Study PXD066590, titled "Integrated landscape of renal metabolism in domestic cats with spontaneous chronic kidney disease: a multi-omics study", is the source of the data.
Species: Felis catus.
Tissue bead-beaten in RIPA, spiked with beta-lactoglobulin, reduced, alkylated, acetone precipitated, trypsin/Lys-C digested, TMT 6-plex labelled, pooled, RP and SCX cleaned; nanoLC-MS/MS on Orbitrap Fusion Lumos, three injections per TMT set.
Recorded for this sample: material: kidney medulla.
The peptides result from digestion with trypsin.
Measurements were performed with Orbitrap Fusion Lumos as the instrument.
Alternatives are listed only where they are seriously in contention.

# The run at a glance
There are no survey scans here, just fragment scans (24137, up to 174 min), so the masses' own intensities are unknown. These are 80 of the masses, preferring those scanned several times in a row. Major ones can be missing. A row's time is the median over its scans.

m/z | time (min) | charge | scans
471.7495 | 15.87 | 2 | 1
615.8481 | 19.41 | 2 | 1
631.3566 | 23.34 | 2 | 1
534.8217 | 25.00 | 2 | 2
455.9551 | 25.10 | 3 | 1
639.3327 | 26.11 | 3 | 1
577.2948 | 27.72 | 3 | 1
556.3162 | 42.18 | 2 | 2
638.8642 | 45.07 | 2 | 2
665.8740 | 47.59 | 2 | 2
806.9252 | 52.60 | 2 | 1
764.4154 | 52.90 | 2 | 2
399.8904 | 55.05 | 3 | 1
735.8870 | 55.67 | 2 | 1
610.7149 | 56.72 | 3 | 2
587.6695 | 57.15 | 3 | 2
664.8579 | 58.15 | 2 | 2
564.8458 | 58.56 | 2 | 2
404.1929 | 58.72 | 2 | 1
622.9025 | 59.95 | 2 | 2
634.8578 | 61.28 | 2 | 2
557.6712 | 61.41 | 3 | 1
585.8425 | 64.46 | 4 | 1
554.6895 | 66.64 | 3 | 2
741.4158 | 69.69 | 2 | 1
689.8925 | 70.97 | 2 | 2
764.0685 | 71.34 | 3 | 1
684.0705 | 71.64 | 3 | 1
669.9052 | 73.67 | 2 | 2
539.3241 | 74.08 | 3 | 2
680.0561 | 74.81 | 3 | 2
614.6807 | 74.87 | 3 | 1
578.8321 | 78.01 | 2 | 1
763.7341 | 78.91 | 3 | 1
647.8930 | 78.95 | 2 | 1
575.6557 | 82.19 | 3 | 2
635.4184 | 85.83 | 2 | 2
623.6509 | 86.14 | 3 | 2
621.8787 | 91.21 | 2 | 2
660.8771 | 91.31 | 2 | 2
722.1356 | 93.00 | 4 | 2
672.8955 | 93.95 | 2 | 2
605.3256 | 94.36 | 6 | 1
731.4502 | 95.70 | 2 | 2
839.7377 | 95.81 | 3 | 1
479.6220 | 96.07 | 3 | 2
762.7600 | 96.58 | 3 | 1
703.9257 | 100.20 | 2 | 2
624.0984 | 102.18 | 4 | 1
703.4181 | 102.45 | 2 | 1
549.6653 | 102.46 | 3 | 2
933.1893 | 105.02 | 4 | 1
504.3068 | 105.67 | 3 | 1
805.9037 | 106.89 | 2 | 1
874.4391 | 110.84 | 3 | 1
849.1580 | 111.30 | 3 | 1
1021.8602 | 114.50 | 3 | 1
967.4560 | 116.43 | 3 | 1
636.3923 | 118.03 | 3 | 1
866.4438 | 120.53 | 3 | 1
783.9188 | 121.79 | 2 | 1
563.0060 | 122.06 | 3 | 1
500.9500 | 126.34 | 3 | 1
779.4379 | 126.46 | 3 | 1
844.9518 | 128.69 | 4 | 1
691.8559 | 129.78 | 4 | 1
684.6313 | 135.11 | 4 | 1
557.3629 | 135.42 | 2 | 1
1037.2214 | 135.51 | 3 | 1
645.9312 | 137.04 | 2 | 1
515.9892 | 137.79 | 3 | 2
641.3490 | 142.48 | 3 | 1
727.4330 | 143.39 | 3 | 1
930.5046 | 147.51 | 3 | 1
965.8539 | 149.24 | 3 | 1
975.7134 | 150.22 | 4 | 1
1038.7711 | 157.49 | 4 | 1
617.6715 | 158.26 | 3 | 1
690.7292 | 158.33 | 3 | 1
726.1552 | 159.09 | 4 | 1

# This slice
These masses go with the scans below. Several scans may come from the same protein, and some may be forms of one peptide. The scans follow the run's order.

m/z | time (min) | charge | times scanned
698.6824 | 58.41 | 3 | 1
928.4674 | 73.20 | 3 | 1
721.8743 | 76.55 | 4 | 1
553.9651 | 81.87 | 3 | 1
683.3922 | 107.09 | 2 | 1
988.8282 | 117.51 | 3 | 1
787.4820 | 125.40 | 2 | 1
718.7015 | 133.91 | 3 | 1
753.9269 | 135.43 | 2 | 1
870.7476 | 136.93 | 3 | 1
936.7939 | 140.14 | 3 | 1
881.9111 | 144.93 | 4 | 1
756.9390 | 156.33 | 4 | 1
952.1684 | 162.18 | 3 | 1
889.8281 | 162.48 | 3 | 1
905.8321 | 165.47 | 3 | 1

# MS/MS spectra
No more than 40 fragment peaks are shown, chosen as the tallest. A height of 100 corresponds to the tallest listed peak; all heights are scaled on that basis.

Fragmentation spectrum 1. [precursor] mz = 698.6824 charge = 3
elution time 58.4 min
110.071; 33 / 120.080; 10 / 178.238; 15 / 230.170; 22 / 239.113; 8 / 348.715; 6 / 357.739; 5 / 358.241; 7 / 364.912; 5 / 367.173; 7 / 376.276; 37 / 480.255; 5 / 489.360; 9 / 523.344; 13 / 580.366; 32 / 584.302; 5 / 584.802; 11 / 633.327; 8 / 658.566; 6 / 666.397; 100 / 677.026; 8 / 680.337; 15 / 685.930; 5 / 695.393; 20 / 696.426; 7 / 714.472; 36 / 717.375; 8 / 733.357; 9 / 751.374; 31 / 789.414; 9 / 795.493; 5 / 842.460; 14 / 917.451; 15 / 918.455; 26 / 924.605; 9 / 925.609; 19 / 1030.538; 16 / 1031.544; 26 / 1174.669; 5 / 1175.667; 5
Sequence: no confident match

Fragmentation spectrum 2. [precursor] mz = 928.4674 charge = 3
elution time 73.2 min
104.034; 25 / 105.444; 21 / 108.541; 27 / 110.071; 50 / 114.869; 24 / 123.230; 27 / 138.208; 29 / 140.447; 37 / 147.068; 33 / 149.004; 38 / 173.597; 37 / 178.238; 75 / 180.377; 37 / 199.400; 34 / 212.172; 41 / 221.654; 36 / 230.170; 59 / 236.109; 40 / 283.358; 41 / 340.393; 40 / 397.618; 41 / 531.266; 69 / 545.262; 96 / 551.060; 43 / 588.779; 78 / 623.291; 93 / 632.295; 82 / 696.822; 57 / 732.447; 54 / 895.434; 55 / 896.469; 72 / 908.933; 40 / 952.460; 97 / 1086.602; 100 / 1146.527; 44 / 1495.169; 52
Sequence: (tmt)-YDSNVSGHSSFVTSPAADNIEK(tmt) [90%]
Peak assignments: 110.071 [imm H]; 230.170 [tag ion]; 545.262 [b8²⁺]; 588.779 [b9²⁺]; 623.291 [b10-H2O²⁺]; 632.295 [b10²⁺]; 696.822 [b11-H2O²⁺]; 732.447 [y4]; 895.434 [b6]; 952.460 [b7]; 1086.602 [y8]

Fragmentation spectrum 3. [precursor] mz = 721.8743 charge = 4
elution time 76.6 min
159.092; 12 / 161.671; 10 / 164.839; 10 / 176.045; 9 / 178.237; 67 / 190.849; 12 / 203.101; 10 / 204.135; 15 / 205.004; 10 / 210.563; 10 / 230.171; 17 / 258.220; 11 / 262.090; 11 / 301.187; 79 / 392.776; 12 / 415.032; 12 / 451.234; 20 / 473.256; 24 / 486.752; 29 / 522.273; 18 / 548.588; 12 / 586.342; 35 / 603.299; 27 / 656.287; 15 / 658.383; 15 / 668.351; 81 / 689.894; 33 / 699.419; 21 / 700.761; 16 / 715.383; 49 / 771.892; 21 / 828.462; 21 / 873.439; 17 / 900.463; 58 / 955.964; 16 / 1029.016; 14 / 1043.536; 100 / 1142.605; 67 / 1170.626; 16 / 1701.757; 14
Sequence: (tmt)-ENLLEEQGSIAVRQEQIDHQYR [90%]
Peak assignments: 230.171 [tag ion]; 473.256 [b2]; 586.342 [b3]; 603.299 [y4]; 699.419 [b4]; 771.892 [y12²⁺]; 828.462 [b5]; 900.463 [y15²⁺]; 955.964 [y16-NH3²⁺]; 1029.016 [y17²⁺]; 1142.605 [b8]

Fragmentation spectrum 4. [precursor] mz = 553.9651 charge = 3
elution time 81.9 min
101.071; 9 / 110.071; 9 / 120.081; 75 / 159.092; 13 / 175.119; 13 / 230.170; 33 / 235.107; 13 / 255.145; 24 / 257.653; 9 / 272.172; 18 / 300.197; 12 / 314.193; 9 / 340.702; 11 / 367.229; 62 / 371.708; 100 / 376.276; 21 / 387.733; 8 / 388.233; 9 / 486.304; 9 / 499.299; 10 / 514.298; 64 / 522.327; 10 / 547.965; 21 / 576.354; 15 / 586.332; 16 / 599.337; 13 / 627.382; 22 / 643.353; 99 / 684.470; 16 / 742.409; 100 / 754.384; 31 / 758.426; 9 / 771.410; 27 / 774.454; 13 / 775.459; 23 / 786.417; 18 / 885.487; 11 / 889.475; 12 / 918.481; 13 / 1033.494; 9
Sequence: (tmt)-HFLDFQGSNIPR [99%]
Peak assignments: 101.071 [imm Q]; 110.071 [imm H]; 120.081 [imm F]; 175.119 [y1]; 230.170 [tag ion]; 255.145 [y2-NH3]; 257.653 [b2²⁺]; 272.172 [y2]; 314.193 [b3²⁺]; 367.229 [b1]; 371.708 [b4²⁺]; 486.304 [a2]; 499.299 [y4]; 514.298 [b2]; 547.965 [parent-H2O³⁺]; 586.332 [y5]; 627.382 [b3]; 643.353 [y6]; 742.409 [b4]; 754.384 [y7-NH3]; 771.410 [y7]; 889.475 [b5]; 918.481 [y8]

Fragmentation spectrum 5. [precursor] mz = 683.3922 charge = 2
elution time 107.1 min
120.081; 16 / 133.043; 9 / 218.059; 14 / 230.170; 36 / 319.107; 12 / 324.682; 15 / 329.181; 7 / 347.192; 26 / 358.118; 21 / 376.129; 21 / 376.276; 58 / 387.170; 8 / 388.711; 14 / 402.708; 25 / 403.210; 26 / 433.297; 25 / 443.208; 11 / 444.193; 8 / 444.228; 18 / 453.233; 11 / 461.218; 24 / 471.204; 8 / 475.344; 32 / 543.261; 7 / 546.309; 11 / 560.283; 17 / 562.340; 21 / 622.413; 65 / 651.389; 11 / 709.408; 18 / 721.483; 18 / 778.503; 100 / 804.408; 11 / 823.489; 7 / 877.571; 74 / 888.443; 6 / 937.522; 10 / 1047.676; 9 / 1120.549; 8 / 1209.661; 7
Sequence: C(cam)GTGIVGVFVK(tmt) [99%]
Peak assignments: 120.081 [imm F]; 133.043 [a1]; 218.059 [b2]; 230.170 [tag ion]; 319.107 [b3]; 329.181 [GTGI internal]; 358.118 [b4-H2O]; 376.129 [b4]; 376.276 [y1]; 471.204 [b5-H2O]; 475.344 [y2]; 622.413 [y3]; 721.483 [y4]; 778.503 [y5]; 877.571 [y6]; 1047.676 [y8]

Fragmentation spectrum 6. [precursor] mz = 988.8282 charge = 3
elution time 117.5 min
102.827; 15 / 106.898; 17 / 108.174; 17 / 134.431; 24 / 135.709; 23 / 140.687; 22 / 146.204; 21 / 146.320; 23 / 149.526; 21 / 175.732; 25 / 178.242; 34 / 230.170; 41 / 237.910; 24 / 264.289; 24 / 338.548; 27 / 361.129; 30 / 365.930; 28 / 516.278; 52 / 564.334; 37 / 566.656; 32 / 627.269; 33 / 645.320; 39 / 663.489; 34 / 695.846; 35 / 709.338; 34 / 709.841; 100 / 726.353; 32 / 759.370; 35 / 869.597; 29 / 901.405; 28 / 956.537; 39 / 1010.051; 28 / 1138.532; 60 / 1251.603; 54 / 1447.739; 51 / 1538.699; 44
Sequence: (tmt)-RQFGPTDEEEVPVLEYQTQQWR [90%]
Peak assignments: 230.170 [tag ion]; 516.278 [b7²⁺]; 645.320 [b9²⁺]; 709.841 [b10²⁺]; 759.370 [b11²⁺]; 1138.532 [y8]; 1251.603 [y9]; 1447.739 [y11]

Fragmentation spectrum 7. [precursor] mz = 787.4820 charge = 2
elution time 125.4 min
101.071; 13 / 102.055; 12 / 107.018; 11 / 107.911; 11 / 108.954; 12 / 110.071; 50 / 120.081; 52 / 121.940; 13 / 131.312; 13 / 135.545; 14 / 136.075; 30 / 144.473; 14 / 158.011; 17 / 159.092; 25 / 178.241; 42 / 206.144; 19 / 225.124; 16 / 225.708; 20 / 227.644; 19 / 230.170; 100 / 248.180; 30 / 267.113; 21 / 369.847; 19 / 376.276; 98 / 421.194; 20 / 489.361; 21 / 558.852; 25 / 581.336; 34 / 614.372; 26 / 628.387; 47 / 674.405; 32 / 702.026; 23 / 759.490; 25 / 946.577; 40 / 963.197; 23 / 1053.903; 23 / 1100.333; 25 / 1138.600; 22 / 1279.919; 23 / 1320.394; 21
Sequence: none found

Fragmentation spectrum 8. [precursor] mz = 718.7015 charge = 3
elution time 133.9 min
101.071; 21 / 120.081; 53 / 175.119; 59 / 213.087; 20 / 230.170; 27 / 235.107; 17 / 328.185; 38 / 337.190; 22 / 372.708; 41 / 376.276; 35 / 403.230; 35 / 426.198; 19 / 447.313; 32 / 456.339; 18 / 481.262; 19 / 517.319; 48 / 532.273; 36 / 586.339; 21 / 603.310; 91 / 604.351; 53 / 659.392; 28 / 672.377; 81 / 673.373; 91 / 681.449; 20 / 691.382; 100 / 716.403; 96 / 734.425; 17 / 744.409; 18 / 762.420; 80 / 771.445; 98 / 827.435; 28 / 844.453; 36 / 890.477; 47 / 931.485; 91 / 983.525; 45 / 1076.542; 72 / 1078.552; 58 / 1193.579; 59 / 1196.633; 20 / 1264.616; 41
Sequence: (tmt)-SSLSSAQADFSQLAELDR [99%]
Peak assignments: 101.071 [imm Q]; 120.081 [imm F]; 175.119 [y1]; 230.170 [tag ion]; 235.107 [FS internal]; 403.230 [y3]; 517.319 [b3]; 532.273 [y4]; 586.339 [b4-H2O]; 603.310 [y5]; 604.351 [b4]; 673.373 [b5-H2O]; 691.382 [b5]; 734.425 [a6]; 744.409 [b6-H2O]; 762.420 [b6]; 844.453 [y7]; 890.477 [b7]; 931.485 [y8]; 1076.542 [b9]; 1078.552 [y9]; 1193.579 [y10]; 1264.616 [y11]

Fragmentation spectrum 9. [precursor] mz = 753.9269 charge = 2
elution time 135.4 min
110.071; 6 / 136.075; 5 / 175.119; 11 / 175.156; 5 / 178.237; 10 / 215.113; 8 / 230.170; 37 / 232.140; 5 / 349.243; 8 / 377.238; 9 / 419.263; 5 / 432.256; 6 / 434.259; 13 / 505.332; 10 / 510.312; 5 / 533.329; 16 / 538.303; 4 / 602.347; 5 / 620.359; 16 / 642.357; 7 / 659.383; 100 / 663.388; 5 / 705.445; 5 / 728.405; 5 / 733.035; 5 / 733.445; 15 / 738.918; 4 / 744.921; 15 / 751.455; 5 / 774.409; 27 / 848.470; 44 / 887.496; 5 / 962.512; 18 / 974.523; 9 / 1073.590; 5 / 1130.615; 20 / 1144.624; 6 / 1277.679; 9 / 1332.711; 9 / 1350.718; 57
Sequence: (tmt)-FGVSLN(deam)NLSIGR [99%]
Peak assignments: 175.119 [y1]; 215.113 [y2-NH3]; 230.170 [tag ion]; 232.140 [y2]; 349.243 [a1]; 377.238 [b1]; 432.256 [y4]; 434.259 [b2]; 505.332 [a3]; 533.329 [b3]; 602.347 [b4-H2O]; 620.359 [b4]; 642.357 [y6-NH3]; 659.383 [y6]; 705.445 [a5]; 733.445 [b5]; 744.921 [parent-H2O²⁺]; 774.409 [y7]; 848.470 [b6]; 887.496 [y8]; 962.512 [b7]; 974.523 [y9]; 1073.590 [y10]; 1130.615 [y11]; 1144.624 [b9-H2O]

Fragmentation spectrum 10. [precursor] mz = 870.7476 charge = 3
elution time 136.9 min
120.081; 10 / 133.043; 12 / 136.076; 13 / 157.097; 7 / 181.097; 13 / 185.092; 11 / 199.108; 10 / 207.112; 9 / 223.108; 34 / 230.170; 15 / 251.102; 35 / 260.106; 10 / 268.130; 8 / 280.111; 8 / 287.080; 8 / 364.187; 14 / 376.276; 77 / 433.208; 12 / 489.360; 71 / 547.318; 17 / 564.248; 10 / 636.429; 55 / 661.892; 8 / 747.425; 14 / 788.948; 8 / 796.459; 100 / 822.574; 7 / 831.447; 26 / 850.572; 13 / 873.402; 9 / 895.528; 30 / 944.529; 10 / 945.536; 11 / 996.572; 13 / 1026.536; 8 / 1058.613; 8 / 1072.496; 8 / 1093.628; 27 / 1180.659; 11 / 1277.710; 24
Sequence: unidentified

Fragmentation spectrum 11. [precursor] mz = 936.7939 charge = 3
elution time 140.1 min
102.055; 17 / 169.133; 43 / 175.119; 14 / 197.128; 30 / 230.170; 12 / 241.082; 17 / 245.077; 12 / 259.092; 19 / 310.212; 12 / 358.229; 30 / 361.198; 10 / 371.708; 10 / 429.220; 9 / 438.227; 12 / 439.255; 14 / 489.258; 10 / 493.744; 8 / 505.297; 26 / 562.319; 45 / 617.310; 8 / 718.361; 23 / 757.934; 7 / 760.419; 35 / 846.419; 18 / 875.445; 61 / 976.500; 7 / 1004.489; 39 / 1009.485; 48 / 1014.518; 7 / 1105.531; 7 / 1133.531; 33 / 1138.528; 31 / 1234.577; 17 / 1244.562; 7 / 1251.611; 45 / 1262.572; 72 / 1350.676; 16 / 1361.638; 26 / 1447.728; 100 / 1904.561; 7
Relative to scan 6, this peptide measures about 156.10 Da lighter. Recurring here: that scan's y8, y9 and y11.
Sequence: (tmt)-QFGPTDEEEVPVLEYQTQQWR [99%]
Peak assignments: 102.055 [imm E]; 169.133 [VP-CO internal]; 175.119 [y1]; 197.128 [VP internal]; 230.170 [tag ion]; 241.082 [EE-H2O internal]; 245.077 [DE internal]; 259.092 [EE internal]; 310.212 [PVL internal]; 358.229 [b1]; 361.198 [y2]; 439.255 [PVLE internal]; 489.258 [y3]; 505.297 [b2]; 562.319 [b3]; 617.310 [y4]; 718.361 [y5]; 760.419 [b5]; 846.419 [y6]; 875.445 [b6]; 976.500 [a7]; 1004.489 [b7]; 1009.485 [y7]; 1105.531 [a8]; 1133.531 [b8]; 1138.528 [y8]; 1234.577 [y9-NH3]; 1244.562 [b9-H2O]; 1251.611 [y9]; 1262.572 [b9]; 1350.676 [y10]; 1361.638 [b10]; 1447.728 [y11]

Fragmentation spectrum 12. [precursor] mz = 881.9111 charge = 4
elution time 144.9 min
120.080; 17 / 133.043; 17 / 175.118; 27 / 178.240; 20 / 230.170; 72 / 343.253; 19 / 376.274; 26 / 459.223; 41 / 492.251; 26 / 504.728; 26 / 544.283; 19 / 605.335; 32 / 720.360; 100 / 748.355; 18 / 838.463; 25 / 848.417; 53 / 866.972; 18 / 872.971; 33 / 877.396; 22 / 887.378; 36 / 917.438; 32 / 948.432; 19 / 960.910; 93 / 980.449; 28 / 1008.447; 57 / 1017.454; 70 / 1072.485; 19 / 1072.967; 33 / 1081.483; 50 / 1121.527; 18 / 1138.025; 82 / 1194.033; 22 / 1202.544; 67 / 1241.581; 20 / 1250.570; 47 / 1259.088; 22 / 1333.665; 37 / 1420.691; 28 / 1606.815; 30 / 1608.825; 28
Sequence: (tmt)-MMLDQC(cam)LELQLFHRDC(cam)EQAENWMAAR [99%]
Peak assignments: 120.080 [imm F]; 133.043 [imm C(cam)]; 175.118 [y1]; 230.170 [tag ion]; 492.251 [b2]; 605.335 [b3]; 720.360 [b4]; 748.355 [y6]; 848.417 [b5]; 877.396 [y7]; 887.378 [y14²⁺]; 948.432 [y8]; 960.910 [y15²⁺]; 980.449 [a6]; 1008.447 [b6]; 1017.454 [y16²⁺]; 1072.485 [y17-H2O²⁺]; 1072.967 [y17-NH3²⁺]; 1081.483 [y17²⁺]; 1121.527 [b7]; 1138.025 [y18²⁺]; 1194.033 [y19-NH3²⁺]; 1202.544 [y19²⁺]; 1250.570 [b8]; 1259.088 [y20²⁺]

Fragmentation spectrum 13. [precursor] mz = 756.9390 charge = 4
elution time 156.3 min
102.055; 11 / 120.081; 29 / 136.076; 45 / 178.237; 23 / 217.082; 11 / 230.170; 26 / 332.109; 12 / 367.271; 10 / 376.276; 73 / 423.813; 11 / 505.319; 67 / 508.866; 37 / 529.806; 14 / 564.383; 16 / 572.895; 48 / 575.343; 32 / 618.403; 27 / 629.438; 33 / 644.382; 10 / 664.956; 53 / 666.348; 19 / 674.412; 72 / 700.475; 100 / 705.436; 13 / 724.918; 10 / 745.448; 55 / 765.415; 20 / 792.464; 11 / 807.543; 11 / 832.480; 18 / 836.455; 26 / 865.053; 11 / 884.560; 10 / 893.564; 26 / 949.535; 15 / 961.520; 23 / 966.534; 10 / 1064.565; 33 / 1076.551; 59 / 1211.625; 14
Sequence: (tmt)-MTLVASEDYGDTLAAIQGLLK(tmt)K(tmt) [99%]
Peak assignments: 102.055 [imm E]; 136.076 [imm Y]; 217.082 [SE internal]; 230.170 [tag ion]; 332.109 [SED internal]; 367.271 [y2²⁺]; 376.276 [y1]; 423.813 [y3²⁺]; 508.866 [y5²⁺]; 564.383 [y6-NH3²⁺]; 572.895 [y6²⁺]; 575.343 [b3]; 629.438 [y7²⁺]; 664.956 [y8²⁺]; 674.412 [b4]; 700.475 [y9²⁺]; 745.448 [b5]; 807.543 [y11²⁺]; 832.480 [b6]; 865.053 [y12²⁺]; 884.560 [y13-H2O²⁺]; 893.564 [y13²⁺]; 961.520 [b7]; 1076.551 [b8]
Probable second peptide in the scan: (tmt)-LC(cam)YVALDFEQEM(ox)ATAASSSSLEK(tmt) (4+, m/z 756.88): 505.319 [y2]; 618.403 [y3]; 666.348 [b3]; 705.436 [y4]; 765.415 [b4]; 792.464 [y5]; 836.455 [b5]; 949.535 [b6]; 966.534 [y7]; 1064.565 [b7]

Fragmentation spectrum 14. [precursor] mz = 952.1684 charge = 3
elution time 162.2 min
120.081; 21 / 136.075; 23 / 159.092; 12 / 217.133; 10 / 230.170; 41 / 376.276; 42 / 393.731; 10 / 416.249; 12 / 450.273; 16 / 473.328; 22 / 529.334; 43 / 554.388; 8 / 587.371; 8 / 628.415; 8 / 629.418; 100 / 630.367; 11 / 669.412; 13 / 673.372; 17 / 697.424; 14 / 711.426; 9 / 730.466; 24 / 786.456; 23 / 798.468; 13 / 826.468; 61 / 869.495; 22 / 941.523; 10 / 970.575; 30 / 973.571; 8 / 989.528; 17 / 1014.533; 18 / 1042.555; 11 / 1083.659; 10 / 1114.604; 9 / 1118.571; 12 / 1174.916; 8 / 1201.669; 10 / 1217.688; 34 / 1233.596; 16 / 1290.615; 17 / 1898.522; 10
Sequence: (tmt)-WLPAEYEDGFSLPFGWTPGVK(tmt) [99%]
Peak assignments: 120.081 [imm F]; 136.075 [imm Y]; 159.092 [imm W]; 230.170 [tag ion]; 376.276 [y1]; 416.249 [b1]; 529.334 [b2]; 629.418 [y4]; 697.424 [b4]; 730.466 [y5]; 798.468 [a5]; 826.468 [b5]; 973.571 [y7]; 989.528 [b6]; 1118.571 [b7]; 1217.688 [y9]; 1233.596 [b8]; 1290.615 [b9]

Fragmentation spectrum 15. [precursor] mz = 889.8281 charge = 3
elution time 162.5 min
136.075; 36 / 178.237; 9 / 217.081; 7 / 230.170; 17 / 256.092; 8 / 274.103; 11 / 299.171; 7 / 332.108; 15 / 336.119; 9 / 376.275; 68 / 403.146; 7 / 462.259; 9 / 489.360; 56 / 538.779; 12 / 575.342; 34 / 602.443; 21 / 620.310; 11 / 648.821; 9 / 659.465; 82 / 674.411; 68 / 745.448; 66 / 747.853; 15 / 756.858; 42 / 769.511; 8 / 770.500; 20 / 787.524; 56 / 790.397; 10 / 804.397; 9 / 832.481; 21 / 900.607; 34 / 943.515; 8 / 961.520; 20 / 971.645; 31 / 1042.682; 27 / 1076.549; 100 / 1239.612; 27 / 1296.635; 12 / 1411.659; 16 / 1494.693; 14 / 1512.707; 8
Relative to scan 13, this peptide measures about 357.26 Da lighter. Recurring here: scan 13's b3, b4, b5, b6, b7, b8 and y1.
Sequence: (tmt)-MTLVASEDYGDTLAAIQGLLK(tmt) [99%]
Peak assignments: 136.075 [imm Y]; 217.081 [SE internal]; 230.170 [tag ion]; 256.092 [GDT-H2O internal]; 274.103 [GDT internal]; 299.171 [IQG internal]; 332.108 [SED internal]; 336.119 [DYG internal]; 376.275 [y1]; 403.146 [ASED internal]; 462.259 [b2]; 489.360 [y2]; 575.342 [b3]; 602.443 [y3]; 659.465 [y4]; 674.411 [b4]; 745.448 [b5]; 770.500 [y5-NH3]; 787.524 [y5]; 832.481 [b6]; 900.607 [y6]; 943.515 [b7-H2O]; 961.520 [b7]; 971.645 [y7]; 1042.682 [y8]; 1076.549 [b8]; 1239.612 [b9]; 1296.635 [b10]; 1411.659 [b11]; 1494.693 [b12-H2O]; 1512.707 [b12]

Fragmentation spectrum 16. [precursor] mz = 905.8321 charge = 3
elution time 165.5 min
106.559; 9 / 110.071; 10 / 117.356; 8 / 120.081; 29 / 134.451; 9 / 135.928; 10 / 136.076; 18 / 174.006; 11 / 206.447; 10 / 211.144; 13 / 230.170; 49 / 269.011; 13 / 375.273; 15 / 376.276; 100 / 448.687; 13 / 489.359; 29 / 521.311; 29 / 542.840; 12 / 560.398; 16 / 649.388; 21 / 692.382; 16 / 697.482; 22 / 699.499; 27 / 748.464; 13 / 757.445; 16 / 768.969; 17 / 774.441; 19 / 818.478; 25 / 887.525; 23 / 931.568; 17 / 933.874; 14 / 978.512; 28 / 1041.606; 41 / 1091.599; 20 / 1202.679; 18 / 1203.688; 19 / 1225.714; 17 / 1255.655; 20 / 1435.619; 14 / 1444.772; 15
Sequence: (tmt)-LEWVLGNIAAAQELC(cam)EEALK(tmt) [90%]
Peak assignments: 230.170 [tag ion]; 376.276 [y1]; 489.359 [y2]; 560.398 [y3]; 757.445 [b4]; 818.478 [y5]; 978.512 [y6]; 1091.599 [y7]; 1225.714 [b9]

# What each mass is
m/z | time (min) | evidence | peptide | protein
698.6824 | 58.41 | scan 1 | unlabelled | -
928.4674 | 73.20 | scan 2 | (tmt)-YDSNVSGHSSFVTSPAADNIEK(tmt) | OCIAD1
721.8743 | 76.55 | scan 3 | (tmt)-ENLLEEQGSIAVRQEQIDHQYR | a variant or close relative of SPTAN1
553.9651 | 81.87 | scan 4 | (tmt)-HFLDFQGSNIPR | ZADH2
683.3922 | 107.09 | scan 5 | C(cam)GTGIVGVFVK(tmt) | PDLIM1
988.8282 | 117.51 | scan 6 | (tmt)-RQFGPTDEEEVPVLEYQTQQWR | ACOX3
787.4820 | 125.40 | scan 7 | unlabelled | -
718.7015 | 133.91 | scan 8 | (tmt)-SSLSSAQADFSQLAELDR | SPTAN1
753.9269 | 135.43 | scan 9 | (tmt)-FGVSLN(deam)NLSIGR | ACOX3
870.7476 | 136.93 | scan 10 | unlabelled | -
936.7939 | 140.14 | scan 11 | (tmt)-QFGPTDEEEVPVLEYQTQQWR | ACOX3
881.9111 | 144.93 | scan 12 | (tmt)-MMLDQC(cam)LELQLFHRDC(cam)EQAENWMAAR | SPTAN1
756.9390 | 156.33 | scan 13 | (tmt)-MTLVASEDYGDTLAAIQGLLK(tmt)K(tmt) | SPTAN1
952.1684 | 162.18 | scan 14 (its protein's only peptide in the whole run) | (tmt)-WLPAEYEDGFSLPFGWTPGVK(tmt) | MPO (rests on one peptide)
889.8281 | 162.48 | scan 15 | (tmt)-MTLVASEDYGDTLAAIQGLLK(tmt) | SPTAN1
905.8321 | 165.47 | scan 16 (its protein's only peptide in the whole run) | (tmt)-LEWVLGNIAAAQELC(cam)EEALK(tmt) | PRPF6 (rests on one peptide)

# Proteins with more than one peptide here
- Scans 3, 8, 12, 13 and 15: 5 peptides of Spectrin alpha, non-erythrocytic 1 (SPTAN1, A0ABI8AFX9) or of its close relatives.
- Scans 6, 9 and 11: 3 peptides of Acyl-coenzyme A oxidase (ACOX3, A0ABI7Z2U2). These scans cover residues 297-308 and 334-355 of its 700 residues.